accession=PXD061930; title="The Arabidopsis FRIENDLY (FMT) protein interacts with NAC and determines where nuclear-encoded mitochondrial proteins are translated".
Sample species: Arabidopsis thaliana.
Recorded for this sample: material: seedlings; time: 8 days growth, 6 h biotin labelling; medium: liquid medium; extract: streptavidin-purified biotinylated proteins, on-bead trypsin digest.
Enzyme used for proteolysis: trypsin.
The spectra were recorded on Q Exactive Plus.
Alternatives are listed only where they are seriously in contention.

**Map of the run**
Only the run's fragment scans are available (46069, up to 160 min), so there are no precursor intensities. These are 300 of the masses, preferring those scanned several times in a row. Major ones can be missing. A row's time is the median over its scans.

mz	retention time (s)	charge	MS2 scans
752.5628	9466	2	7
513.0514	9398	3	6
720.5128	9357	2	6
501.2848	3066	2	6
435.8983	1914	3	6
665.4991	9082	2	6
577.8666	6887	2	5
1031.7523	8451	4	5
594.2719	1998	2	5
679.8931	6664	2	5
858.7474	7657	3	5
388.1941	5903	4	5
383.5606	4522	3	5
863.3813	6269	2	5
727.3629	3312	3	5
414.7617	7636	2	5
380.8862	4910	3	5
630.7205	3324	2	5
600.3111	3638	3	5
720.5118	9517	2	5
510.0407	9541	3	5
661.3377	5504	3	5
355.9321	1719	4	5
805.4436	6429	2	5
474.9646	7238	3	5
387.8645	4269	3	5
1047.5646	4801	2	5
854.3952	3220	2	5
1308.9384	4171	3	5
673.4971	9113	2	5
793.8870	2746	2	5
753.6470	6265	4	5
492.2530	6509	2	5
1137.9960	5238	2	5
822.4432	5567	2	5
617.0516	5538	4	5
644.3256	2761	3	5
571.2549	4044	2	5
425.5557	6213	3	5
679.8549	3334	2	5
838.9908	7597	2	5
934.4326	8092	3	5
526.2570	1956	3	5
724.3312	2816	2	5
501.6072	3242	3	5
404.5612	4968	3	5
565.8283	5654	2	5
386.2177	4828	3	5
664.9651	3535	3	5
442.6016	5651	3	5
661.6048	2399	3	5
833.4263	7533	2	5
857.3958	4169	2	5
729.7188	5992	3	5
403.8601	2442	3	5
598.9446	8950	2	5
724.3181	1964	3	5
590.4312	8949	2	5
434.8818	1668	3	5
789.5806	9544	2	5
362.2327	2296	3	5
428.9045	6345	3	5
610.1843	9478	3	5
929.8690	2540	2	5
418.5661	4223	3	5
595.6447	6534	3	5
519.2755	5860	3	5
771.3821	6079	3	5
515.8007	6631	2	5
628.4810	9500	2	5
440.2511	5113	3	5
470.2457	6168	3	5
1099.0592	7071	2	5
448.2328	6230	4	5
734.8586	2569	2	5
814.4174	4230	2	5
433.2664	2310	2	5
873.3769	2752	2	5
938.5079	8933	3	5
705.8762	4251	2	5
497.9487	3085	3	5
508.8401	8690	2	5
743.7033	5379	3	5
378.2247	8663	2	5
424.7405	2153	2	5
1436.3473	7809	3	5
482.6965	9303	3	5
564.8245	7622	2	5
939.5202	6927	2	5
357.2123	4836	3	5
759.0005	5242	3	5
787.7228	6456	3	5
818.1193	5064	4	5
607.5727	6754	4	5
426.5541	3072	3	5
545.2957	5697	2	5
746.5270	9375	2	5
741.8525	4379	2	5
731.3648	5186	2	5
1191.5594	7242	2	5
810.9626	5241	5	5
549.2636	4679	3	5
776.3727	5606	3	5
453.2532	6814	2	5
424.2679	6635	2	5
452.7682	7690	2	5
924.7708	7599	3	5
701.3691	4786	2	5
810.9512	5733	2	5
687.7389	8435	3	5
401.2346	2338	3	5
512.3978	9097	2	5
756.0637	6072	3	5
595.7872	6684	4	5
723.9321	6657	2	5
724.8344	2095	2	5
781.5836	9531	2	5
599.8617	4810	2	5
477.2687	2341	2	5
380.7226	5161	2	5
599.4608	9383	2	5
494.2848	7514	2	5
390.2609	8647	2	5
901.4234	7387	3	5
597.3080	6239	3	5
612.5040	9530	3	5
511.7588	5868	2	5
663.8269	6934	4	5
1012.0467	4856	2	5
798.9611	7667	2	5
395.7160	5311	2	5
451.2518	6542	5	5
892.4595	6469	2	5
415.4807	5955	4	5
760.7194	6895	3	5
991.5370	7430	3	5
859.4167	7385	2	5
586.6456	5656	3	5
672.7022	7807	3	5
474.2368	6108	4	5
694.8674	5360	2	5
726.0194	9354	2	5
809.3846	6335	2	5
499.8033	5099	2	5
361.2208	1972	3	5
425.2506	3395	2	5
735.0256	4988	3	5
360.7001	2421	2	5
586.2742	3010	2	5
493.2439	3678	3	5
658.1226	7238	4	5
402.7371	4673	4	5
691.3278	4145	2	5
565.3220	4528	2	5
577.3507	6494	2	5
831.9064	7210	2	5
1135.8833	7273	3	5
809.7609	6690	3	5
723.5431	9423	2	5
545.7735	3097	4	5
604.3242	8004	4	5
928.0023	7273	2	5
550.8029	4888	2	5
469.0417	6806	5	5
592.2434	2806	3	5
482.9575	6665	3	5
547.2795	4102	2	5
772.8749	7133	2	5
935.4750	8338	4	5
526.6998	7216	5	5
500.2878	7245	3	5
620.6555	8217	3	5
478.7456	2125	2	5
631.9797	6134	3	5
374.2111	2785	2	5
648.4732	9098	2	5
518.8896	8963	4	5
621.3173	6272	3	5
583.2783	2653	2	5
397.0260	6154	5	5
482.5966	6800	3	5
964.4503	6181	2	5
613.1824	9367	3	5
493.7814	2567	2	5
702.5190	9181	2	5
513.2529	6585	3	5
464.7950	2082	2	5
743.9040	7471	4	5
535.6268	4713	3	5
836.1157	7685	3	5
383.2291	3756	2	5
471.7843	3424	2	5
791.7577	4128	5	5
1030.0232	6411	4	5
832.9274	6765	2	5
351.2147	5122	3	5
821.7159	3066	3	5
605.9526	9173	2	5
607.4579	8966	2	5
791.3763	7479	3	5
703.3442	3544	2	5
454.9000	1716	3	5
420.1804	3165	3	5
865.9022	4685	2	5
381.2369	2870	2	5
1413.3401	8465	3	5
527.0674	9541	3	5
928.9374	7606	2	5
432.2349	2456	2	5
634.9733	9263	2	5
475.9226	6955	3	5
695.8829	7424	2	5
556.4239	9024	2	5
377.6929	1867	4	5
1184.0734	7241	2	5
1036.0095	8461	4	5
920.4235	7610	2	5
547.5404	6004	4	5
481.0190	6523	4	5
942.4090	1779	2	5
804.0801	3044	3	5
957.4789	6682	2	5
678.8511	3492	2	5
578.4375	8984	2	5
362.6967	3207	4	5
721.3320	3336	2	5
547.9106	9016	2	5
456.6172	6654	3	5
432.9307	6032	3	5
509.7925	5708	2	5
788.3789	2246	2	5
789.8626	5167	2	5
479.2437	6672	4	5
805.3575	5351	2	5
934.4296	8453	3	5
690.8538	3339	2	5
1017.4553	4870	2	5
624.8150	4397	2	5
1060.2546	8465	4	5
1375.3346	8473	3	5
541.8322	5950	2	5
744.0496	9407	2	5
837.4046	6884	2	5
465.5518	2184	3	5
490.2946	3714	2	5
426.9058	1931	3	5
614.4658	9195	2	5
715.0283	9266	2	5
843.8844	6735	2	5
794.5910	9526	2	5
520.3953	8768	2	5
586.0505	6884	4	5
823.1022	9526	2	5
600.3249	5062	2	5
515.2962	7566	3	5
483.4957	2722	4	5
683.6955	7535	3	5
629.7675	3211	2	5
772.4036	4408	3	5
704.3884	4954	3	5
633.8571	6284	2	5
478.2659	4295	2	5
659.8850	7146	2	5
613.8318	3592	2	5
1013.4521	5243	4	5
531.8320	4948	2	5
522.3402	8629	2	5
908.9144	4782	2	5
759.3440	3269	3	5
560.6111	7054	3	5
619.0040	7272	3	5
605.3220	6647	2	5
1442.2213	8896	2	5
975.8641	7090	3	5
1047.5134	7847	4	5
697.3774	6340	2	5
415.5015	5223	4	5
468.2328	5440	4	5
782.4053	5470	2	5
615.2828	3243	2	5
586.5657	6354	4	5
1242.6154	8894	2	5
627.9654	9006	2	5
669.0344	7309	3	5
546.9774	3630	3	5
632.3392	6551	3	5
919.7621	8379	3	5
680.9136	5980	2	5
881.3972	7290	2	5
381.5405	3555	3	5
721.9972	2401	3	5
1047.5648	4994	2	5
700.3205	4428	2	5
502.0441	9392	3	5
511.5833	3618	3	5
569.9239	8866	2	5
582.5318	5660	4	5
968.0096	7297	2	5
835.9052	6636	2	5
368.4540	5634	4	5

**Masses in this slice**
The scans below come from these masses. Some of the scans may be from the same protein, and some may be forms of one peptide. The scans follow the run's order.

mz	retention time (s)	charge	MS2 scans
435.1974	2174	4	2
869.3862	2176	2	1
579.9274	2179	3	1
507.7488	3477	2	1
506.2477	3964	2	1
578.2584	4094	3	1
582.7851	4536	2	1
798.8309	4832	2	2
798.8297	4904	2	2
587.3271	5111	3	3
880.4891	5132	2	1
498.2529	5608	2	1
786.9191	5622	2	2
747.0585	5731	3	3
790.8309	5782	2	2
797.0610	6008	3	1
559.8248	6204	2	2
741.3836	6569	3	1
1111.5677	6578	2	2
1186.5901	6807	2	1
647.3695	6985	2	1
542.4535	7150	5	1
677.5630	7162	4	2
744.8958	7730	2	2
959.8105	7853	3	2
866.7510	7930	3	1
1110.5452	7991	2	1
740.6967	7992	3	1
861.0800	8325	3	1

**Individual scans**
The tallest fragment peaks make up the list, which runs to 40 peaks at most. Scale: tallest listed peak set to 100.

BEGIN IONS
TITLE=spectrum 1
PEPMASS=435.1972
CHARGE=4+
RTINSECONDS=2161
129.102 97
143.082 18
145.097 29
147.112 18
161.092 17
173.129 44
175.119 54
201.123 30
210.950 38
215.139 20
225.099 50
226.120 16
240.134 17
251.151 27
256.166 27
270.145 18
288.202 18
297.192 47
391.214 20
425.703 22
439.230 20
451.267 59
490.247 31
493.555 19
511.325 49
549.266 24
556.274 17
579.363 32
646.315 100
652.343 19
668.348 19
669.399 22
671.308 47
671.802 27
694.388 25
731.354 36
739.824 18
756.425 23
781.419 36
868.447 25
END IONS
Ions assigned: 451.267 [y3]; 175.119 [y1]; 671.308 [y11^2+]; 781.419 [y6]; 579.363 [y4]; 490.247 [y8-NH3^2+]; 145.097 [a2]; 868.447 [y7]; 694.388 [y5]; 391.214 [y6^2+]; 493.555 [y12^3+]; 288.202 [y2]; 739.824 [y12^2+]; 556.274 [y9^2+]
Possible sequences: {"ATSHDDDQSSDKYIR": "99%"}
Protein: Probable clathrin assembly protein At4g32285 (At4g32285, Q8S9J8)

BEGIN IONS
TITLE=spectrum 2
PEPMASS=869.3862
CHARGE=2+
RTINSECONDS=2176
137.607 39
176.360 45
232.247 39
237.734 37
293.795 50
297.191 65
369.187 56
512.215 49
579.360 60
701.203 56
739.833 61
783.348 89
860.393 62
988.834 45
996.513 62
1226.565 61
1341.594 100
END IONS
Ions assigned: 1341.594 [y11]; 783.348 [y13^2+]; 860.393 [precursor-H2O^2+]; 996.513 [y8]; 1226.565 [y10]; 739.833 [y12^2+]; 579.360 [y4]; 512.215 [b5]
Possible sequences: {"ATSHDDDQSSDKYIR": "90%"}
Protein: Probable clathrin assembly protein At4g32285 (At4g32285, Q8S9J8)

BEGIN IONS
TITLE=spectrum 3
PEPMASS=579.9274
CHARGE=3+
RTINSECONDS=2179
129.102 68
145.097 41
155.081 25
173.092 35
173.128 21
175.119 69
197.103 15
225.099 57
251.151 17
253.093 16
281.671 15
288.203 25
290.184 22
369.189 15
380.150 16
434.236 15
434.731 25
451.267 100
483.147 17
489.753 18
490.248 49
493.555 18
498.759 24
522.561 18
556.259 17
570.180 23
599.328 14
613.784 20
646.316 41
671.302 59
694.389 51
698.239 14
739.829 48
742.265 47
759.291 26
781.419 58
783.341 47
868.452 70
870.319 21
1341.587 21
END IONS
Same neutral mass as scan 1, in a different charge state and at about the same time. Shared peaks include that scan's y2, y3, y5, y6, y7, y11^2+, y12^2+ and y12^3+.
Ions assigned: 451.267 [y3]; 868.452 [y7]; 175.119 [y1]; 671.302 [y11^2+]; 781.419 [y6]; 225.099 [internal SH]; 694.389 [y5]; 490.248 [y8-NH3^2+]; 739.829 [y12^2+]; 783.341 [y13^2+]; 742.265 [b7]; 145.097 [a2]; 173.092 [b2]; 288.203 [y2]; 155.081 [b2-H2O]; 434.731 [y7^2+]; 498.759 [y8^2+]; 290.184 [y4^2+]; 870.319 [b8]; 1341.587 [y11]; 613.784 [y10^2+]; 489.753 [y8-H2O^2+]; 493.555 [y12^3+]; 483.147 [internal HDDD]; 253.093 [internal HD]; 281.671 [y4-NH3^2+]; 197.103 [internal SH-CO]; 434.236 [y3-NH3]
Possible sequences: {"ATSHDDDQSSDKYIR": "99%"}
Protein: Probable clathrin assembly protein At4g32285 (At4g32285, Q8S9J8)

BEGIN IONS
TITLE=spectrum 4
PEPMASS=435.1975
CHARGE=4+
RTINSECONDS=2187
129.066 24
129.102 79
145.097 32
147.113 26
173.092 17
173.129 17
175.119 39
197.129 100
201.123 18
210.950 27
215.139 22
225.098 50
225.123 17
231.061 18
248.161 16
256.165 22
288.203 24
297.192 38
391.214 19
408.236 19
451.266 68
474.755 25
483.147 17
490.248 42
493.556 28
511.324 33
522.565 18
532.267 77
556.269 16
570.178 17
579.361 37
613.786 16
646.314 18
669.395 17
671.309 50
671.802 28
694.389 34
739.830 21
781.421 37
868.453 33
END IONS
Same neutral mass as scan 3, in a different charge state and at about the same time. Recurring here: that scan's y2, y3, y5, y6, y7, y10^2+, y12^2+ and y12^3+.
Ions assigned: 451.266 [y3]; 225.098 [internal SH]; 490.248 [y8-NH3^2+]; 175.119 [y1]; 579.361 [y4]; 781.421 [y6]; 694.389 [y5]; 868.453 [y7]; 145.097 [a2]; 493.556 [y12^3+]; 288.203 [y2]; 739.830 [y12^2+]; 391.214 [y6^2+]; 522.565 [y13^3+]; 231.061 [internal DD]; 483.147 [internal HDDD]; 173.092 [b2]; 556.269 [y9^2+]; 613.786 [y10^2+]
Possible sequences: {"ATSHDDDQSSDKYIR": "99%"}
Protein: Probable clathrin assembly protein At4g32285 (At4g32285, Q8S9J8)

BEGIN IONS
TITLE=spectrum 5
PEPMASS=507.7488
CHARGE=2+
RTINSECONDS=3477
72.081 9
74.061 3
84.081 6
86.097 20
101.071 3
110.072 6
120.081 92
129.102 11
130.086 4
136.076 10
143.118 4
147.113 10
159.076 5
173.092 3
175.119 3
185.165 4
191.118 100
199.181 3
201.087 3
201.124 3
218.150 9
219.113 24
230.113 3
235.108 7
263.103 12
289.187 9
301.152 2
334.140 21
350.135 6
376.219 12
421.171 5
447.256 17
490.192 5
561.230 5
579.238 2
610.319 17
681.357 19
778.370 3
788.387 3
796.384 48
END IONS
Ions assigned: 191.118 [a2]; 120.081 [immonium F]; 796.384 [y8]; 219.113 [b2]; 334.140 [b3]; 681.357 [y7]; 610.319 [y6]; 447.256 [y5]; 263.103 [internal FD]; 376.219 [y4]; 129.102 [y1-H2O]; 147.113 [y1]; 136.076 [immonium Y]; 218.150 [y2]; 289.187 [y3]; 235.108 [internal AY]; 84.081 [immonium K-NH3]; 350.135 [internal DAY]; 159.076 [internal AS]; 421.171 [internal DAYA]; 130.086 [y1-NH3]; 778.370 [y8-H2O]; 201.124 [y2-NH3]; 230.113 [internal ASA]; 301.152 [internal ASAA]
Possible sequences: {"AFDAYASAAK": "99%"}
Protein: Probable clathrin assembly protein At4g32285 (At4g32285, Q8S9J8) (or a close relative)

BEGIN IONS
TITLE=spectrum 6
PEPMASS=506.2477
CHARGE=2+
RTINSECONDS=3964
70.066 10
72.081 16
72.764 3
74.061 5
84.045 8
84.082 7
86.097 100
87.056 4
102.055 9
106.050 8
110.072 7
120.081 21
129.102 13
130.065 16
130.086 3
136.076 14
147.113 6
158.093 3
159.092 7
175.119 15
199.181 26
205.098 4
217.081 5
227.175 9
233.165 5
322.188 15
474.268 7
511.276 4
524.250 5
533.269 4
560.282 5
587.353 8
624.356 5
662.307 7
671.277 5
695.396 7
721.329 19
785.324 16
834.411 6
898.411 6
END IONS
Ions assigned: 86.097 [immonium L/I]; 199.181 [a2]; 120.081 [immonium F]; 721.329 [y6-CH4SO]; 785.324 [y6]; 175.119 [y1]; 322.188 [y2]; 227.175 [b2]; 834.411 [y7-CH4SO]; 898.411 [y7]; 671.277 [y5]; 524.250 [y4]; 87.056 [immonium N]; 158.093 [y1-NH3]
Possible sequences: {"ILNM[Oxidation]SDFR": "99%"}
Protein: Probable clathrin assembly protein At4g32285 (At4g32285, Q8S9J8) (or a close relative)

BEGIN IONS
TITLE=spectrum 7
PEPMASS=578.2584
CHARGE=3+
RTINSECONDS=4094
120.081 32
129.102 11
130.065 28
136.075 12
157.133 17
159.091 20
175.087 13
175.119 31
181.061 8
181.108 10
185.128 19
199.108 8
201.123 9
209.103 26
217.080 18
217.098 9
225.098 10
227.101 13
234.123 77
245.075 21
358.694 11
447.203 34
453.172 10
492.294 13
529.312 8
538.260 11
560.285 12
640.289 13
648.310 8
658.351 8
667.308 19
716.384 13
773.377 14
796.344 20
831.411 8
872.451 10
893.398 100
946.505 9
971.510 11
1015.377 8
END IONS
Ions assigned: 120.081 [immonium F]; 175.119 [y1]; 245.075 [b2]; 159.091 [immonium W]; 217.080 [a2]; 716.384 [y6]; 492.294 [y4]; 358.694 [y6^2+]; 453.172 [b4]; 831.411 [y7]; 1015.377 [b9]
Possible sequences: {"DEAHSSSWDHSAFVR picked at isotope +2": "90%"}
Protein: Probable clathrin assembly protein At4g32285 (At4g32285, Q8S9J8) (or a close relative)

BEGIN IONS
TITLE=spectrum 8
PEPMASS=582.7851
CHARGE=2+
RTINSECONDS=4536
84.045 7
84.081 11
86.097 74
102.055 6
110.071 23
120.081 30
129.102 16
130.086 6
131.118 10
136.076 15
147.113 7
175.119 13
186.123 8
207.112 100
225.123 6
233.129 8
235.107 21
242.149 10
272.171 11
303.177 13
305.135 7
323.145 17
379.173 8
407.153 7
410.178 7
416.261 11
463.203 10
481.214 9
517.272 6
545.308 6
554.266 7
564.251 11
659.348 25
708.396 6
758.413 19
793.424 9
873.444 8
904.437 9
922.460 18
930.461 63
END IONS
Ions assigned: 207.112 [a2]; 86.097 [immonium L/I]; 930.461 [y9]; 120.081 [immonium F]; 659.348 [y6]; 235.107 [b2]; 758.413 [y7]; 175.119 [y1]; 303.177 [y3]; 416.261 [y4]; 242.149 [internal IGA]; 873.444 [y8]; 407.153 [b4]; 84.045 [immonium E-H2O]; 545.308 [y5]; 102.055 [immonium E]
Possible sequences: {"SFGDVNEIGAR": "99%"}
Protein: Probable clathrin assembly protein At4g32285 (At4g32285, Q8S9J8)

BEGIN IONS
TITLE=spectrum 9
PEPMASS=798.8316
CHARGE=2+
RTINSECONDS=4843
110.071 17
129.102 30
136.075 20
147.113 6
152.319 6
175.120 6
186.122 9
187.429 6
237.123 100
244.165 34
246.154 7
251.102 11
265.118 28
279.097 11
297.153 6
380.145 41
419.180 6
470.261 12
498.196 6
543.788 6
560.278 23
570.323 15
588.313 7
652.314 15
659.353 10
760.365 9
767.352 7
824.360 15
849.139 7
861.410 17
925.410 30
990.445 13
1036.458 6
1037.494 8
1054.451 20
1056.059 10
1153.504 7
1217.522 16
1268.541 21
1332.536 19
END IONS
Ions assigned: 237.123 [a2]; 380.145 [b3]; 244.165 [y2]; 925.410 [y9]; 129.102 [y1-H2O]; 265.118 [b2]; 1268.541 [y12-CH4SO]; 136.075 [immonium Y]; 1054.451 [y10]; 1332.536 [y12]; 861.410 [y9-CH4SO]; 1217.522 [y11]; 652.314 [y6]; 824.360 [y8]; 251.102 [internal YD-CO]; 279.097 [internal YD]; 760.365 [y8-CH4SO]; 588.313 [y6-CH4SO]; 147.113 [y1]
Possible sequences: {"TYDYETGN[Deamidated]GFGM[Oxidation]PK": "98%"}
Protein: Probable clathrin assembly protein At4g32285 (At4g32285, Q8S9J8)

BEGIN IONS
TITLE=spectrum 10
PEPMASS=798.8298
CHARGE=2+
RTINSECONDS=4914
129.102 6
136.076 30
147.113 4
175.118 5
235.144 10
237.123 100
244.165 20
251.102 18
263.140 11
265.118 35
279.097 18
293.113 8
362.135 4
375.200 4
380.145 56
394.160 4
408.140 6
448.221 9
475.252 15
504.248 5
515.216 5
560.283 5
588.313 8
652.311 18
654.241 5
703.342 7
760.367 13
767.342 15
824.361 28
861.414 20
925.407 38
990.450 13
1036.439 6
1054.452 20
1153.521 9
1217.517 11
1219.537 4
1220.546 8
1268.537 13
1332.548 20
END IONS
Same precursor as scan 9. The peaks in common include scan 9's y1, y2, y6, y8, y9, y10, y11 and y12.
Ions assigned: 237.123 [a2]; 380.145 [b3]; 925.407 [y9]; 265.118 [b2]; 136.076 [immonium Y]; 824.361 [y8]; 861.414 [y9-CH4SO]; 1054.452 [y10]; 1332.548 [y12]; 244.165 [y2]; 279.097 [internal YD]; 652.311 [y6]; 251.102 [internal YD-CO]; 767.342 [y7]; 1268.537 [y12-CH4SO]; 990.450 [y10-CH4SO]; 760.367 [y8-CH4SO]; 1217.517 [y11]; 448.221 [y4]; 1153.521 [y11-CH4SO]; 293.113 [internal YE]; 588.313 [y6-CH4SO]; 703.342 [y7-CH4SO]; 408.140 [internal DYE]; 1036.439 [y10-H2O]; 129.102 [y1-H2O]; 654.241 [b5-H2O]; 362.135 [b3-H2O]; 147.113 [y1]; 394.160 [internal YET]
Possible sequences: {"TYDYETGN[Deamidated]GFGM[Oxidation]PK": "99%"}
Protein: Probable clathrin assembly protein At4g32285 (At4g32285, Q8S9J8)

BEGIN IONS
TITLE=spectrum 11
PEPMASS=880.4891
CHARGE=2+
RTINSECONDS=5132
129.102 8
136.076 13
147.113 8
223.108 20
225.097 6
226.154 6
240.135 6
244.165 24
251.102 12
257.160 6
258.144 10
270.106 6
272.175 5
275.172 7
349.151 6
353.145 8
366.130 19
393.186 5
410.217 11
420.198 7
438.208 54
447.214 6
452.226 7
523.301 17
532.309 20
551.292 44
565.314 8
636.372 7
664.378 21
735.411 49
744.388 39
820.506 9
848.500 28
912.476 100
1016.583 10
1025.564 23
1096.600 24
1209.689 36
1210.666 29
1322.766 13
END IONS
Ions assigned: 912.476 [y9]; 438.208 [b4]; 735.411 [b7]; 551.292 [b5]; 744.388 [y7]; 1209.689 [y12]; 1210.666 [b12-H2O]; 848.500 [b8]; 1096.600 [y11]; 1025.564 [y10]; 664.378 [b6]; 532.309 [y5]; 523.301 [a5]; 1322.766 [y13]; 410.217 [a4]; 1016.583 [b10]; 258.144 [y2-NH3]; 820.506 [a8]; 129.102 [y1-H2O]; 147.113 [y1]; 452.226 [internal NSHI]; 275.172 [y2]; 420.198 [b4-H2O]; 225.097 [internal SH]; 257.160 [y2-H2O]; 270.106 [internal PDG]
Possible sequences: {"VNSHILALPAPDGTVQK": "99%"}
Protein: Probable clathrin assembly protein At4g32285 (At4g32285, Q8S9J8)

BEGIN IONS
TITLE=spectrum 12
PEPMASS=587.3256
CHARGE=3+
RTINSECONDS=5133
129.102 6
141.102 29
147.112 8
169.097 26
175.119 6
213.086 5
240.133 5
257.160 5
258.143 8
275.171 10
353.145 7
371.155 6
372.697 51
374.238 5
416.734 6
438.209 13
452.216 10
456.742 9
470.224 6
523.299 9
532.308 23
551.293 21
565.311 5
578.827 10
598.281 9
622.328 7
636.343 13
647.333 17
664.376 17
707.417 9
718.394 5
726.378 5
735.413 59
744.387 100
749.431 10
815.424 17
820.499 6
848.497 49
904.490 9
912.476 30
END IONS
The same neutral mass as scan 11, at another charge and at about the same time. Recurring here: scan 11's b6, b7, b8, y1, y2, y5, y7 and y9.
Ions assigned: 744.387 [y7]; 735.413 [b7]; 372.697 [y7^2+]; 848.497 [b8]; 912.476 [y9]; 141.102 [internal PA-CO]; 169.097 [internal PA]; 532.308 [y5]; 551.293 [b5]; 664.376 [b6]; 815.424 [y8]; 647.333 [y6]; 438.209 [b4]; 275.171 [y2]; 456.742 [y9^2+]; 523.299 [a5]; 707.417 [a7]; 598.281 [internal PDGTVQ]; 258.143 [y2-NH3]; 147.112 [y1]; 129.102 [y1-H2O]; 470.224 [internal PDGTV]; 371.155 [internal PDGT]; 820.499 [a8]; 726.378 [y7-H2O]; 374.238 [y3]; 213.086 [internal PD]; 257.160 [y2-H2O]
Possible sequences: {"VNSHILALPAPDGTVQK": "99%"}
Protein: Probable clathrin assembly protein At4g32285 (At4g32285, Q8S9J8)

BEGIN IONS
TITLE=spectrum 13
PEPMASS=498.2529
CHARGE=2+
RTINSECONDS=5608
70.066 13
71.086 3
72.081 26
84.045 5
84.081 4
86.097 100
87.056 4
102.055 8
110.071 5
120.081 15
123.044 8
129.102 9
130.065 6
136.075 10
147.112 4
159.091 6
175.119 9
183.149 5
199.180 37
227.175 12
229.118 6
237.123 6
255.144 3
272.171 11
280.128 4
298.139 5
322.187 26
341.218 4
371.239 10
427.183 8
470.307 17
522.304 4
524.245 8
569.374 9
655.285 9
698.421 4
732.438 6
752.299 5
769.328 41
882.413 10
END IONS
Compared with scan 6, this peptide measures about 15.99 Da lighter. Shared peaks include that scan's b2, y1, y2 and y4. Moved by the same mass: scan 6's y5 to 655.285, y6 to 769.328, y7 to 882.413.
Ions assigned: 86.097 [immonium L/I]; 769.328 [y6]; 199.180 [a2]; 322.187 [y2]; 120.081 [immonium F]; 227.175 [b2]; 882.413 [y7]; 175.119 [y1]; 655.285 [y5]; 524.245 [y4]; 752.299 [y6-NH3]; 87.056 [immonium N]; 341.218 [b3]
Possible sequences: {"ILNMSDFR": "99%"}
Protein: Probable clathrin assembly protein At4g32285 (At4g32285, Q8S9J8) (or a close relative)

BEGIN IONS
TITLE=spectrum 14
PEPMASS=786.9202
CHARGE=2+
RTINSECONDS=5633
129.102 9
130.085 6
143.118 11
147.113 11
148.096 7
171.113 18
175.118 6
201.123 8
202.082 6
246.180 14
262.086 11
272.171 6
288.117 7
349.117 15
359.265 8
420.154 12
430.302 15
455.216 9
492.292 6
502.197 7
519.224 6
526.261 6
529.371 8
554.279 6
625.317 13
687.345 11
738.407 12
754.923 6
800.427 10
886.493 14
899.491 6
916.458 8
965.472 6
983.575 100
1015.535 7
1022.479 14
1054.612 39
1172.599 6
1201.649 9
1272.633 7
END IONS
Ions assigned: 983.575 [y9]; 1054.612 [y10]; 171.113 [b2]; 430.302 [y4]; 349.117 [internal SNM[Oxidation]]; 246.180 [y2]; 625.317 [internal PDLEVA]; 420.154 [internal ASNM[Oxidation]]; 147.113 [y1]; 143.118 [a2]; 262.086 [internal NM[Oxidation]]; 129.102 [y1-H2O]; 1201.649 [y11]; 455.216 [internal PDLE]; 529.371 [y5]; 359.265 [y3]; 502.197 [b5-NH3]; 492.292 [y9^2+]; 519.224 [b5]; 130.085 [y1-NH3]; 202.082 [internal SN]; 526.261 [b6-CH4SO]; 554.279 [internal PDLEV]; 754.923 [precursor-CH4SO^2+]
Possible sequences: {"VASNM[Oxidation]APDLEVAIVK": "99%"}
Protein: Probable clathrin assembly protein At4g32285 (At4g32285, Q8S9J8) (or a close relative)

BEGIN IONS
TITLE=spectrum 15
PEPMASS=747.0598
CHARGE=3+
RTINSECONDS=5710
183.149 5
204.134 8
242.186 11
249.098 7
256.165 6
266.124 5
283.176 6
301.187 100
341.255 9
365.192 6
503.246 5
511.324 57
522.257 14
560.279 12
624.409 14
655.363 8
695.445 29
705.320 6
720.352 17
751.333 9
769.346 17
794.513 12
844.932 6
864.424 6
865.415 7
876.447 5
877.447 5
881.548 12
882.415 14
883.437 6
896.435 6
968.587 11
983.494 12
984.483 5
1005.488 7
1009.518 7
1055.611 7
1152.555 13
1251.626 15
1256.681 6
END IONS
Ions assigned: 301.187 [y3]; 511.324 [y5]; 695.445 [y7]; 769.346 [b7]; 624.409 [y6]; 794.513 [y8]; 881.548 [y9]; 968.587 [y10]; 751.333 [b7-H2O]; 204.134 [y2]; 865.415 [b8-NH3]; 249.098 [b2-NH3]; 1009.518 [b21-H2O^2+]; 1055.611 [y11]; 365.192 [b3]; 1256.681 [y14]; 283.176 [y3-H2O]; 864.424 [b8-H2O]; 256.165 [y5^2+]; 266.124 [b2]
Possible sequences: {"QHVSTSELTGGSSSSVALPLPGK": "99%"}
Protein: Probable clathrin assembly protein At4g32285 (At4g32285, Q8S9J8)

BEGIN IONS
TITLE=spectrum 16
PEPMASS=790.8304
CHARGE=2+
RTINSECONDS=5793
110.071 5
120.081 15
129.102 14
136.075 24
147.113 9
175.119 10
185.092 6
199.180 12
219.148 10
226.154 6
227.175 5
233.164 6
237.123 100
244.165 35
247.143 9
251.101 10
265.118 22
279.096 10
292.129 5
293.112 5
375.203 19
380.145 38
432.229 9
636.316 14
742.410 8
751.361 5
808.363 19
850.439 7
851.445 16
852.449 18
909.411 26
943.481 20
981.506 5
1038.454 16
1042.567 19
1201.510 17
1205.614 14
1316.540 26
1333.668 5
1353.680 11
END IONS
Against scan 10, the neutral mass is about 16.00 Da lighter. Recurring here: scan 10's b2, b3, y1 and y2. Moved by the same mass: scan 10's y4 to 432.229, y6 to 636.316, y8 to 808.363, y9 to 909.411, y10 to 1038.454.
Ions assigned: 237.123 [a2]; 380.145 [b3]; 244.165 [y2]; 909.411 [y9]; 1316.540 [y12]; 136.075 [immonium Y]; 265.118 [b2]; 808.363 [y8]; 375.203 [y3]; 1201.510 [y11]; 1038.454 [y10]; 120.081 [immonium F]; 636.316 [y6]; 129.102 [y1-H2O]; 251.101 [internal YD-CO]; 279.096 [internal YD]; 432.229 [y4]; 147.113 [y1]; 226.154 [y2-H2O]; 293.112 [internal YE]
Possible sequences: {"TYDYETGN[Deamidated]GFGMPK": "98%"}
Protein: Probable clathrin assembly protein At4g32285 (At4g32285, Q8S9J8)

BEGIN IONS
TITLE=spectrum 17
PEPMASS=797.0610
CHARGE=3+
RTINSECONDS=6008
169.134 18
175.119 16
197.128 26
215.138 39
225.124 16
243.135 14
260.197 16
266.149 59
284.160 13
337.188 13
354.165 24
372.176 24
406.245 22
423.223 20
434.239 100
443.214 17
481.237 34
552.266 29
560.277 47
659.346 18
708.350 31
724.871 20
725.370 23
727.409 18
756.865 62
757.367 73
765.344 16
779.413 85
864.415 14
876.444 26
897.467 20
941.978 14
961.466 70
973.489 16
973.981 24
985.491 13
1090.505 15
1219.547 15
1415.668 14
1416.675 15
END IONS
Ions assigned: 434.239 [internal PPAPA]; 757.367 [y13^2+ 13C]; 961.466 [y8]; 756.865 [y13^2+]; 266.149 [internal APP]; 215.138 [a2]; 481.237 [y8^2+]; 708.350 [b7]; 552.266 [internal PPVEE]; 876.444 [b9]; 197.128 [internal PV]; 372.176 [b3]; 354.165 [b3-H2O]; 725.370 [y13-CH4SO^2+ 13C]; 423.223 [internal PPVE]; 724.871 [y13-CH4SO^2+]; 897.467 [y8-CH4SO]; 169.134 [internal PV-CO]; 443.214 [b4]; 225.124 [b2-H2O]; 260.197 [y2]; 765.344 [y6]; 973.489 [b10]; 1090.505 [y9]; 1416.675 [y12 13C]; 1219.547 [y10]; 1415.668 [y12]; 243.135 [b2]; 864.415 [y7]; 337.188 [internal APPA]
Possible sequences: {"EIEAPPAPAPPVEEPVDM[Oxidation]NEIK picked at isotope +1": "99%"}
Protein: Probable clathrin assembly protein At4g32285 (At4g32285, Q8S9J8)

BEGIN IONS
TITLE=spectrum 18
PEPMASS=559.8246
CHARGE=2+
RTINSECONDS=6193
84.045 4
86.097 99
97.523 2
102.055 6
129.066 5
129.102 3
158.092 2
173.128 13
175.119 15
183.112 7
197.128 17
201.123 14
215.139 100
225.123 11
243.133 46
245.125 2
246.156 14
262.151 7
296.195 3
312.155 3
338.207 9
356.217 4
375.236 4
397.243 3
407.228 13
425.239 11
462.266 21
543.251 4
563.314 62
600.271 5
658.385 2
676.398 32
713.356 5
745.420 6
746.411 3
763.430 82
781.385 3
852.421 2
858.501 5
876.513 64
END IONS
Ions assigned: 215.139 [a2]; 86.097 [immonium L/I]; 763.430 [y7]; 876.513 [y8]; 563.314 [y5]; 243.133 [b2]; 676.398 [y6]; 462.266 [y4]; 175.119 [y1]; 201.123 [internal LS]; 173.128 [internal LS-CO]; 425.239 [b4-H2O]; 225.123 [b2-H2O]; 338.207 [b3-H2O]; 183.112 [internal LS-H2O]; 262.151 [y2]; 745.420 [y7-H2O]; 102.055 [a1]; 858.501 [y8-H2O]; 375.236 [y3]; 356.217 [b3]; 84.045 [immonium E-H2O]; 158.092 [y1-NH3]; 658.385 [y6-H2O]; 245.125 [y2-NH3]
Possible sequences: {"EILSLTSLSR": "99%"}
Protein: Probable clathrin assembly protein At4g32285 (At4g32285, Q8S9J8)
Likely interfering peptide: RPSSGDLLASSGDFLR [z=3] - 600.271 [b6]; 713.356 [b7]; 781.385 [y7]; 852.421 [y8]

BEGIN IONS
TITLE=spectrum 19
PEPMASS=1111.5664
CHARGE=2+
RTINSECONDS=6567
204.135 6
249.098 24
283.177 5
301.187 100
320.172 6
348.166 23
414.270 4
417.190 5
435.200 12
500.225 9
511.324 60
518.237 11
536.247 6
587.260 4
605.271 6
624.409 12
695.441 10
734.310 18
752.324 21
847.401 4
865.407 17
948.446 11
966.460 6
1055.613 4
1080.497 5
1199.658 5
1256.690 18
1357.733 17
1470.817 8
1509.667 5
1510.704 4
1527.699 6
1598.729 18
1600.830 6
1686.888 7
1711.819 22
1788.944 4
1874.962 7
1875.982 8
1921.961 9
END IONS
Relative to scan 15, the neutral mass is about 17.04 Da lighter. The peaks in common include scan 15's y2, y3, y5, y6, y7, y11 and y14. Moved by the same mass: that scan's b7 to 752.324.
Ions assigned: 301.187 [y3]; 511.324 [y5]; 249.098 [b2]; 348.166 [b3]; 1711.819 [b18]; 752.324 [b7]; 1598.729 [b17]; 734.310 [b7-H2O]; 1256.690 [y14]; 1357.733 [y15]; 865.407 [b8]; 435.200 [b4]; 624.409 [y6]; 518.237 [b5-H2O]; 948.446 [b9-H2O]; 695.441 [y7]; 1921.961 [b20]; 1470.817 [y16]; 1686.888 [y18]; 1874.962 [y20]; 320.172 [a3]; 605.271 [b6-H2O]; 204.135 [y2]; 1527.699 [b16]; 966.460 [b9]; 536.247 [b5]; 1080.497 [b11]; 283.177 [y3-H2O]; 417.190 [b4-H2O]; 1509.667 [b16-H2O]; 1199.658 [y13]; 414.270 [y4]; 1055.613 [y11]; 847.401 [b8-H2O]
Possible sequences: {"[Gln->pyro-Glu]-QHVSTSELTGGSSSSVALPLPGK": "99%"}
Protein: Probable clathrin assembly protein At4g32285 (At4g32285, Q8S9J8)

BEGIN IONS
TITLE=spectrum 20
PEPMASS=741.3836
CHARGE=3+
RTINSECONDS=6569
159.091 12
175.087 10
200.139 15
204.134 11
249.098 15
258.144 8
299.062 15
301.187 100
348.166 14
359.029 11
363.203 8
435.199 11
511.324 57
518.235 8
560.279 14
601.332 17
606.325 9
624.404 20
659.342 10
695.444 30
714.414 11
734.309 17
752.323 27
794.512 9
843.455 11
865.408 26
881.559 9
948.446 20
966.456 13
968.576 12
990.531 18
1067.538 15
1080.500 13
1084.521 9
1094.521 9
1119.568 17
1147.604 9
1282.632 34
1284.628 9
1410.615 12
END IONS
Same neutral mass as scan 19, at another charge and at about the same time. Recurring here: scan 19's b8, b9, b11, y2, y3, y5, y6 and y7.
Ions assigned: 301.187 [y3]; 511.324 [y5]; 695.444 [y7]; 752.323 [b7]; 865.408 [b8]; 948.446 [b9-H2O]; 624.404 [y6]; 734.309 [b7-H2O]; 249.098 [b2]; 348.166 [b3]; 966.456 [b9]; 1080.500 [b11]; 968.576 [y10]; 1410.615 [b15-H2O]; 435.199 [b4]; 204.134 [y2]; 794.512 [y8]; 258.144 [internal SVA]; 518.235 [b5-H2O]
Possible sequences: {"[Gln->pyro-Glu]-QHVSTSELTGGSSSSVALPLPGK": "99%"}
Protein: Probable clathrin assembly protein At4g32285 (At4g32285, Q8S9J8)
Likely interfering peptide: AKYEFELPELSR [z=2] - 200.139 [b2]; 363.203 [b3]; 601.332 [y5]; 714.414 [y6]; 843.455 [y7]; 990.531 [y8]; 1119.568 [y9]; 1282.632 [y10]

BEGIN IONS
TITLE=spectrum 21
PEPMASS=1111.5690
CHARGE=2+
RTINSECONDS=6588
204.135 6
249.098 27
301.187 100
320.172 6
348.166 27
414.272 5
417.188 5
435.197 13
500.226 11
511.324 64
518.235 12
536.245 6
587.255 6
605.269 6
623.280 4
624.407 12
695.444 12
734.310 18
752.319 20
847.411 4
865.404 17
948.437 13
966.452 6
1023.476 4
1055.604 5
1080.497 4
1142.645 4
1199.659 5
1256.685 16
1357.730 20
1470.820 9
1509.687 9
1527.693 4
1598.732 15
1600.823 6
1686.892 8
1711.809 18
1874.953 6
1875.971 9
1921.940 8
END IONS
The same precursor as scan 19 and at about the same time. The peaks in common include that scan's y7, y11, y13, y14, y15, y16, y18 and y20.
Ions assigned: 301.187 [y3]; 511.324 [y5]; 249.098 [b2]; 348.166 [b3]; 1357.730 [y15]; 752.319 [b7]; 734.310 [b7-H2O]; 1711.809 [b18]; 865.404 [b8]; 1256.685 [y14]; 1598.732 [b17]; 435.197 [b4]; 948.437 [b9-H2O]; 518.235 [b5-H2O]; 624.407 [y6]; 695.444 [y7]; 1470.820 [y16]; 1509.687 [b16-H2O]; 1875.971 [y20 13C]; 1686.892 [y18]; 1921.940 [b20]; 605.269 [b6-H2O]; 966.452 [b9]; 1874.953 [y20]; 204.135 [y2]; 320.172 [a3]; 536.245 [b5]; 417.188 [b4-H2O]; 1055.604 [y11]; 414.272 [y4]; 1199.659 [y13]; 1142.645 [y12]; 1023.476 [b10]; 1527.693 [b16]; 1080.497 [b11]; 623.280 [b6]
Possible sequences: {"[Gln->pyro-Glu]-QHVSTSELTGGSSSSVALPLPGK": "99%"}
Protein: Probable clathrin assembly protein At4g32285 (At4g32285, Q8S9J8)

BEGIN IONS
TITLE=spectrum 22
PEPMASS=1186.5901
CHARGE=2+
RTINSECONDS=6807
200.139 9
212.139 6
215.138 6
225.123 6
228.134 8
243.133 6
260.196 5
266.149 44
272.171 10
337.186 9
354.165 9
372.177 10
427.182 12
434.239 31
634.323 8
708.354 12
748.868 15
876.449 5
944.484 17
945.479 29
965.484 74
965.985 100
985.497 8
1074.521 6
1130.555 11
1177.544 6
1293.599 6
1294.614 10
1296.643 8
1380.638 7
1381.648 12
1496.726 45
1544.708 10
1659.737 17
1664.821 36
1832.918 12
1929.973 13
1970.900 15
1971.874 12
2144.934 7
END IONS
Ions assigned: 965.985 [y18^2+ 13C]; 965.484 [y18^2+]; 1496.726 [y13]; 266.149 [internal APP]; 1664.821 [y15]; 434.239 [internal PPAPA]; 945.479 [y8]; 748.868 [y13^2+]; 1929.973 [y18]; 1381.648 [y12-H2O]; 1832.918 [y17]; 708.354 [b7]; 372.177 [b3]; 337.186 [internal APPA]; 354.165 [b3-H2O]; 634.323 [y5]; 225.123 [b2-H2O]; 243.133 [b2]; 215.138 [a2]; 1074.521 [y9]; 876.449 [b9]; 260.196 [y2]
Possible sequences: {"EIEAPPAPAPPVEEPVDMNEIK": "90%"}
Protein: Probable clathrin assembly protein At4g32285 (At4g32285, Q8S9J8)

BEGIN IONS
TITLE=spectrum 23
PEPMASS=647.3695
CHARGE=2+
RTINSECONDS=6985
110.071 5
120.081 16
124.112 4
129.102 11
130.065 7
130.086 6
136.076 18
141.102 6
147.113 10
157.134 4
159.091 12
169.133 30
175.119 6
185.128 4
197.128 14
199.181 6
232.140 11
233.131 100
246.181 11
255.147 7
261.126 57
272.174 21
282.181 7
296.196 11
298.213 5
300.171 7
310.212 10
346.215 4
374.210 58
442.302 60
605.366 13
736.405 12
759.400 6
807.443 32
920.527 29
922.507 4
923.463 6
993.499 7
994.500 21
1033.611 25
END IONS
Ions assigned: 233.131 [a2]; 442.302 [y4]; 374.210 [b3]; 261.126 [b2]; 807.443 [y7]; 920.527 [y8]; 1033.611 [y9]; 136.076 [immonium Y]; 197.128 [b2-CH4SO]; 605.366 [y5]; 736.405 [y6]; 129.102 [y1-H2O]; 246.181 [y2]; 296.196 [internal PVV]; 310.212 [b3-CH4SO]; 147.113 [y1]; 130.086 [y1-NH3]; 298.213 [internal LIA]; 185.128 [internal IA]; 157.134 [internal IA-CO]; 346.215 [a3]
Possible sequences: {"M[Oxidation]ILIAMYPVVK": "99%"}
Protein: Probable clathrin assembly protein At4g32285 (At4g32285, Q8S9J8)

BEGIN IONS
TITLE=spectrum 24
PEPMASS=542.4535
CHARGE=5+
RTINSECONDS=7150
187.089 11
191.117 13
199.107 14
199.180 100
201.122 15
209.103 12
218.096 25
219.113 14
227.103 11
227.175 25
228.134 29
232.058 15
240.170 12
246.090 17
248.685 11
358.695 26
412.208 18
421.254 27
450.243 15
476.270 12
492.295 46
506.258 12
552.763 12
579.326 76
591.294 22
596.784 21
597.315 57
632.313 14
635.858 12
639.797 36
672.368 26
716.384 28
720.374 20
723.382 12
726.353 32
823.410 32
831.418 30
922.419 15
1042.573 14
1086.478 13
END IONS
Ions assigned: 199.180 [a2]; 579.326 [y5]; 492.295 [y4]; 639.797 [y11^2+]; 831.418 [y7]; 228.134 [internal LN]; 716.384 [y6]; 421.254 [y3]; 358.695 [y6^2+]; 227.175 [b2]; 218.096 [internal NM-CO]; 246.090 [internal NM]; 219.113 [internal AF]; 191.117 [internal AF-CO]; 552.763 [y9^2+]; 209.103 [internal AH]
Possible sequences: {"ILNMSDFRDEAHSSSWDHSAFVR picked at isotope +1": "90%"}
Protein: Probable clathrin assembly protein At4g32285 (At4g32285, Q8S9J8)

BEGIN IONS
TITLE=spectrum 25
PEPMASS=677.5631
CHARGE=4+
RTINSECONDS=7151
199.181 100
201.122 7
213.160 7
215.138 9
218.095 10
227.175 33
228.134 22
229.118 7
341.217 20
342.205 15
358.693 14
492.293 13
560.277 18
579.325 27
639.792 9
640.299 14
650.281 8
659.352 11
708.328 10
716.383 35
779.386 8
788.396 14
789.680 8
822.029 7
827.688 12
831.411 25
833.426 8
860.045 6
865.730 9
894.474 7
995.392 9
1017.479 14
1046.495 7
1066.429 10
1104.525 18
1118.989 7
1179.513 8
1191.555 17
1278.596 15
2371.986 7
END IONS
Ions assigned: 199.181 [a2]; 716.383 [y6]; 227.175 [b2]; 579.325 [y5]; 831.411 [y7]; 228.134 [internal LN]; 341.217 [b3]; 1104.525 [y9]; 1191.555 [y10]; 1278.596 [y11]; 640.299 [y11^2+ 13C]; 1017.479 [y8]; 358.693 [y6^2+]; 492.293 [y4]; 827.688 [y21^3+]; 708.328 [y12^2+]; 639.792 [y11^2+]; 789.680 [y20^3+]
Possible sequences: {"ILNMSDFRDEAHSSSWDHSAFVR": "99%"}
Protein: Probable clathrin assembly protein At4g32285 (At4g32285, Q8S9J8)

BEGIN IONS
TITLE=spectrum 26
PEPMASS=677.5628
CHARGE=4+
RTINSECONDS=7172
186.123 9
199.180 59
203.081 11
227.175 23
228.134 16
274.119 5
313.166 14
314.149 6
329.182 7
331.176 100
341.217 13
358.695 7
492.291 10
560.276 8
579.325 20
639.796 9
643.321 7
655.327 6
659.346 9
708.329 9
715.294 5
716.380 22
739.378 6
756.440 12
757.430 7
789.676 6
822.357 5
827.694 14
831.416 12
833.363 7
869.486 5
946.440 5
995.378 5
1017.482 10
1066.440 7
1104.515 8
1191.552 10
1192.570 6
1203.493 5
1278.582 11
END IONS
Same precursor as scan 25 and at about the same time. The peaks in common include that scan's y8, y9, y10, y11, y11^2+, y12^2+, y20^3+ and y21^3+.
Ions assigned: 199.180 [a2]; 227.175 [b2]; 716.380 [y6]; 579.325 [y5]; 228.134 [internal LN]; 827.694 [y21^3+]; 341.217 [b3]; 831.416 [y7]; 1278.582 [y11]; 1191.552 [y10]; 492.291 [y4]; 1017.482 [y8]; 639.796 [y11^2+]; 708.329 [y12^2+]; 1104.515 [y9]; 358.695 [y6^2+]; 789.676 [y20^3+]; 274.119 [internal SW]
Possible sequences: {"ILNMSDFRDEAHSSSWDHSAFVR": "99%"}
Protein: Probable clathrin assembly protein At4g32285 (At4g32285, Q8S9J8)

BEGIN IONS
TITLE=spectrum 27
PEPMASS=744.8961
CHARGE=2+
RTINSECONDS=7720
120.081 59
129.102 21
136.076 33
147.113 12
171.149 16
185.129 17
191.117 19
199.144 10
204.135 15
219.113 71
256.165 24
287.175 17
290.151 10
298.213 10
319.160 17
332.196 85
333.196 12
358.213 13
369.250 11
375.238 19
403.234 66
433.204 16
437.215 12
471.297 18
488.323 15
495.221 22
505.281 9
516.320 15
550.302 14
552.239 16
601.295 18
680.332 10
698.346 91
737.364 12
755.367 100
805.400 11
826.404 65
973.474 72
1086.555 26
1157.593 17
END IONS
Ions assigned: 755.367 [y8]; 698.346 [y7]; 332.196 [b3]; 973.474 [y10]; 219.113 [b2]; 403.234 [b4]; 826.404 [y9]; 120.081 [immonium F]; 1086.555 [y11]; 256.165 [internal ALA]; 495.221 [internal PPANN[Deamidated]]; 129.102 [y1-H2O]; 375.238 [a4]; 191.117 [a2]; 601.295 [y6]; 1157.593 [y12]; 185.129 [internal AL]; 319.160 [y3]; 552.239 [internal PPANN[Deamidated]G]; 433.204 [y4]; 204.135 [y2]; 488.323 [a5]; 516.320 [b5]; 147.113 [y1]; 369.250 [internal ALAL]; 298.213 [internal LAL]
Possible sequences: {"FALALFAGPPANN[Deamidated]GK": "98%"}
Protein: Probable clathrin assembly protein At4g32285 (At4g32285, Q8S9J8)

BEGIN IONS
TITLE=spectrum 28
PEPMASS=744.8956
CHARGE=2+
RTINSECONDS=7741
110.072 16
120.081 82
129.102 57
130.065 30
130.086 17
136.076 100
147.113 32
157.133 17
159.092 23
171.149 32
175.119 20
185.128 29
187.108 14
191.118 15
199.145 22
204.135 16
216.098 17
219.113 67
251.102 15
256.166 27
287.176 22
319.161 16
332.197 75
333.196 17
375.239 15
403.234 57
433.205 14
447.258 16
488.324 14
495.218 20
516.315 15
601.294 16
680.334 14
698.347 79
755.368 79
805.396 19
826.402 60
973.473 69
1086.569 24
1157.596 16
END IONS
The same precursor as scan 27 and at about the same time. Recurring here: that scan's y3, y4, y6, y7, y8, y9, y10 and y12.
Ions assigned: 120.081 [immonium F]; 755.368 [y8]; 698.347 [y7]; 332.197 [b3]; 973.473 [y10]; 219.113 [b2]; 826.402 [y9]; 403.234 [b4]; 129.102 [y1-H2O]; 147.113 [y1]; 185.128 [internal AL]; 256.166 [internal ALA]; 495.218 [internal PPANN[Deamidated]]; 130.086 [y1-NH3]; 157.133 [internal AL-CO]; 1157.596 [y12]; 319.161 [y3]; 601.294 [y6]; 204.135 [y2]; 375.239 [a4]; 191.118 [a2]; 516.315 [b5]; 433.205 [y4]; 187.108 [y2-NH3]; 488.324 [a5]
Possible sequences: {"FALALFAGPPANN[Deamidated]GK": "98%"}
Protein: Probable clathrin assembly protein At4g32285 (At4g32285, Q8S9J8)

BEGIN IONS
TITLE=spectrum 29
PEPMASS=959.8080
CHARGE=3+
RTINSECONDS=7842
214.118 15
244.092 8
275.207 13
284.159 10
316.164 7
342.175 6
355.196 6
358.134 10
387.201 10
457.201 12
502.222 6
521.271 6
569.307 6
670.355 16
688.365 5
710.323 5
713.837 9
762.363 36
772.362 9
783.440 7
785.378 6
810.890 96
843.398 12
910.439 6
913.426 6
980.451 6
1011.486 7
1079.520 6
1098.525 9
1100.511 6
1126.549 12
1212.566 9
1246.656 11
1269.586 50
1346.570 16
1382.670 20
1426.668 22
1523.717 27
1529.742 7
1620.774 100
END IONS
Ions assigned: 1620.774 [y14]; 810.890 [y14^2+]; 762.363 [y13^2+]; 1523.717 [y13]; 1426.668 [y12]; 214.118 [b2]; 275.207 [y2]; 1126.549 [b11-H2O]; 843.398 [b8]; 457.201 [b4]; 358.134 [internal NQD]; 387.201 [internal PFAA]; 772.362 [b7]; 713.837 [y12^2+]; 244.092 [internal QD]; 316.164 [internal PFA]; 521.271 [y4]; 980.451 [y8]; 342.175 [b3]; 1079.520 [y9]
Possible sequences: {"VNQDPFAASLTIPPPSYVQMAEMDKK": "90%"}
Protein: Probable clathrin assembly protein At4g32285 (At4g32285, Q8S9J8)

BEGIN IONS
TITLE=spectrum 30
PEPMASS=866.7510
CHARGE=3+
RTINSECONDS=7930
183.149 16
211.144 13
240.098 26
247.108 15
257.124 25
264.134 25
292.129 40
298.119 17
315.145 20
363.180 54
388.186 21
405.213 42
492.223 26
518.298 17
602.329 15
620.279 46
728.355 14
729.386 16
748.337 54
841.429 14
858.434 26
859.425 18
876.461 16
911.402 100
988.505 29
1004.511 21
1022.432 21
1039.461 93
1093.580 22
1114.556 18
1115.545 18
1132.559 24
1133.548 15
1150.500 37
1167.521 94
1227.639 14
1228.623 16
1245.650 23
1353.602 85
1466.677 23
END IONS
Ions assigned: 911.402 [y7]; 1167.521 [y9]; 1039.461 [y8]; 1353.602 [y10]; 363.180 [y3]; 748.337 [y6]; 620.279 [y5]; 405.213 [b3]; 292.129 [b2]; 1150.500 [y9-NH3]; 858.434 [b7-H2O]; 492.223 [y4]; 264.134 [a2]; 257.124 [internal QQ]; 1132.559 [b9]; 1466.677 [y11]; 1245.650 [b10]; 1004.511 [b8]; 388.186 [b3-NH3]; 1022.432 [y8-NH3]; 315.145 [internal WQ]; 1114.556 [b9-H2O]; 1115.545 [b9-NH3]; 859.425 [b7-NH3]; 518.298 [b4]; 1228.623 [b10-NH3]; 729.386 [b6-H2O]; 1227.639 [b10-H2O]
Possible sequences: {"QYLLTQEQQLWQQYQQEGMR": "99%"}
Protein: Probable clathrin assembly protein At4g32285 (At4g32285, Q8S9J8)

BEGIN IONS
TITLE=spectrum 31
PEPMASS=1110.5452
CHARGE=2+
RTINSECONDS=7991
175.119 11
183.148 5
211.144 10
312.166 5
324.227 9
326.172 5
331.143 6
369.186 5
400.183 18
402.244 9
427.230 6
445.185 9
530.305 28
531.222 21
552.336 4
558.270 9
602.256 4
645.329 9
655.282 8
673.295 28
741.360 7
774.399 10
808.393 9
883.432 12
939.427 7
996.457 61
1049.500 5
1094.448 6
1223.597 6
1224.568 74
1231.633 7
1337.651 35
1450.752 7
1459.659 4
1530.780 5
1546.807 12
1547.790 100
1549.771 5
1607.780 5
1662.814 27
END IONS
Ions assigned: 1547.790 [y14]; 1224.568 [y11]; 996.457 [y9]; 1337.651 [y12]; 530.305 [y5]; 673.295 [b8]; 1662.814 [y15]; 883.432 [b10]; 175.119 [y1]; 211.144 [internal PL]; 774.399 [y14^2+]; 445.185 [b6]; 808.393 [y7]; 324.227 [internal PLL]; 558.270 [b7]; 645.329 [y6]; 402.244 [y4]; 655.282 [b8-H2O]; 939.427 [y8]; 331.143 [b4]; 1094.448 [y10-NH3]; 326.172 [internal LDP]; 183.148 [internal PL-CO]; 552.336 [internal PLLLN[Deamidated]]
Possible sequences: {"AAMGGGLDPLLLN[Deamidated]GMYDQGAVR": "99%"}
Protein: Probable clathrin assembly protein At4g32285 (At4g32285, Q8S9J8)

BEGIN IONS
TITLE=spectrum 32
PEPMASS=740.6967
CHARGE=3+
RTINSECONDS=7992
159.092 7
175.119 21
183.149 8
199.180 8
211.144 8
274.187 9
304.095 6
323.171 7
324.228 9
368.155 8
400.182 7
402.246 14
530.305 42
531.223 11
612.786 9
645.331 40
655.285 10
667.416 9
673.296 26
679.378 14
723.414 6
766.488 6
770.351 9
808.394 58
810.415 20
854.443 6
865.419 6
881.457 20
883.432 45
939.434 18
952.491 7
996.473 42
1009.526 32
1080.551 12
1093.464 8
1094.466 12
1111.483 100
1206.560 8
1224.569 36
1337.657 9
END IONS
The same neutral mass as scan 31, at another charge and at about the same time. Shared peaks include that scan's y1, y4, y5, y6, y7, y8, y11 and y12.
Ions assigned: 1111.483 [y10]; 808.394 [y7]; 883.432 [b10]; 530.305 [y5]; 645.331 [y6]; 1224.569 [y11]; 673.296 [b8]; 175.119 [y1]; 939.434 [y8]; 402.246 [y4]; 1094.466 [y10-NH3]; 655.285 [b8-H2O]; 274.187 [y2]; 612.786 [y11^2+]; 1337.657 [y12]; 324.228 [internal PLL]; 770.351 [b9]; 1206.560 [y11-H2O]; 211.144 [internal PL]; 183.149 [internal PL-CO]; 1093.464 [y10-H2O]; 323.171 [y6^2+]; 304.095 [internal N[Deamidated]GM]; 865.419 [b10-H2O]
Possible sequences: {"AAMGGGLDPLLLN[Deamidated]GMYDQGAVR": "99%"}
Protein: Probable clathrin assembly protein At4g32285 (At4g32285, Q8S9J8)

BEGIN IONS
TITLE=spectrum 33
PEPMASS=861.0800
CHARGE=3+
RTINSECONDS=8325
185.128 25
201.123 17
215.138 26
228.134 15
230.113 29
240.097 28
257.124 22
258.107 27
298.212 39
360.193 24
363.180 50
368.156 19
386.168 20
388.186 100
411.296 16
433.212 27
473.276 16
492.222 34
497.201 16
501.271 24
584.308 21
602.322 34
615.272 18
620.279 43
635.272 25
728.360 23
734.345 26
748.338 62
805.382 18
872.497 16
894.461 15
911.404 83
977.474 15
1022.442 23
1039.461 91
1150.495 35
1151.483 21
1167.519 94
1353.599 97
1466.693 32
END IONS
Compared with scan 30, the neutral mass is about 17.01 Da lighter. Shared peaks include that scan's y4, y5, y6, y7, y8, y9, y10 and y11.
Ions assigned: 388.186 [b3]; 1353.599 [y10]; 1167.519 [y9]; 1039.461 [y8]; 911.404 [y7]; 748.338 [y6]; 363.180 [y3]; 620.279 [y5]; 1150.495 [y9-NH3]; 492.222 [y4]; 602.322 [b5]; 1466.693 [y11]; 230.113 [internal TQ]; 240.097 [internal QE-H2O]; 258.107 [internal QE]; 215.138 [internal LT]; 501.271 [b4]; 360.193 [a3]; 1022.442 [y8-NH3]; 257.124 [internal QQ]; 584.308 [b5-H2O]; 386.168 [internal QEQ]; 368.156 [internal QEQ-H2O]; 473.276 [a4]
Possible sequences: {"[Gln->pyro-Glu]-QYLLTQEQQLWQQYQQEGMR": "99%"}
Protein: Probable clathrin assembly protein At4g32285 (At4g32285, Q8S9J8)

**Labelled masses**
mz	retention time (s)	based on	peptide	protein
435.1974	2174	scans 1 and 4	ATSHDDDQSSDKYIR	At4g32285
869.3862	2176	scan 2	ATSHDDDQSSDKYIR	At4g32285
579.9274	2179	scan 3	ATSHDDDQSSDKYIR	At4g32285
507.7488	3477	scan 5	AFDAYASAAK	At4g32285 (or a close relative)
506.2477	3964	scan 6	ILNM[Oxidation]SDFR	At4g32285 (or a close relative)
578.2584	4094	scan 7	DEAHSSSWDHSAFVR picked at isotope +2	At4g32285 (or a close relative)
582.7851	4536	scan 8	SFGDVNEIGAR	At4g32285
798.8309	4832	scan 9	TYDYETGN[Deamidated]GFGM[Oxidation]PK	At4g32285
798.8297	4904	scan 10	TYDYETGN[Deamidated]GFGM[Oxidation]PK	At4g32285
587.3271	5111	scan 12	VNSHILALPAPDGTVQK	At4g32285
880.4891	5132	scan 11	VNSHILALPAPDGTVQK	At4g32285
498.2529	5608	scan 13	ILNMSDFR	At4g32285 (or a close relative)
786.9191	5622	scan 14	VASNM[Oxidation]APDLEVAIVK	At4g32285 (or a close relative)
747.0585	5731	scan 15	QHVSTSELTGGSSSSVALPLPGK	At4g32285
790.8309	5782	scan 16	TYDYETGN[Deamidated]GFGMPK	At4g32285
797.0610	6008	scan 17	EIEAPPAPAPPVEEPVDM[Oxidation]NEIK picked at isotope +1	At4g32285
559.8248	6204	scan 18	EILSLTSLSR	At4g32285
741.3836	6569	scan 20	[Gln->pyro-Glu]-QHVSTSELTGGSSSSVALPLPGK	At4g32285
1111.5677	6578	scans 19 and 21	[Gln->pyro-Glu]-QHVSTSELTGGSSSSVALPLPGK	At4g32285
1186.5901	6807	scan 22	EIEAPPAPAPPVEEPVDMNEIK	At4g32285
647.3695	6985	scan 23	M[Oxidation]ILIAMYPVVK	At4g32285
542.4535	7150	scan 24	ILNMSDFRDEAHSSSWDHSAFVR picked at isotope +1	At4g32285
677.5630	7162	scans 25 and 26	ILNMSDFRDEAHSSSWDHSAFVR	At4g32285
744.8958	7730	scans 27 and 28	FALALFAGPPANN[Deamidated]GK	At4g32285
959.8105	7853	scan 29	VNQDPFAASLTIPPPSYVQMAEMDKK	At4g32285
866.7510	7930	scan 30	QYLLTQEQQLWQQYQQEGMR	At4g32285
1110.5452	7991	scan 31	AAMGGGLDPLLLN[Deamidated]GMYDQGAVR	At4g32285
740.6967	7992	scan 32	AAMGGGLDPLLLN[Deamidated]GMYDQGAVR	At4g32285
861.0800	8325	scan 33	[Gln->pyro-Glu]-QYLLTQEQQLWQQYQQEGMR	At4g32285

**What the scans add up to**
- Scans 1, 2, 3, 4, 5, 6, 7, 8, 9, 10, 11, 12, 13, 14, 15, 16, 17, 18, 19, 20, 21, 22, 23, 24, 25, 26, 27, 28, 29, 30, 31, 32 and 33: 17 peptides of Probable clathrin assembly protein At4g32285 (At4g32285, Q8S9J8). These scans cover residues 23-62, 117-139, 190-203, 207-217, 262-272, 303-312, 367-388, 434-448 and 490-597 of its 635 residues. 4 of the peptides could also come from a close relative.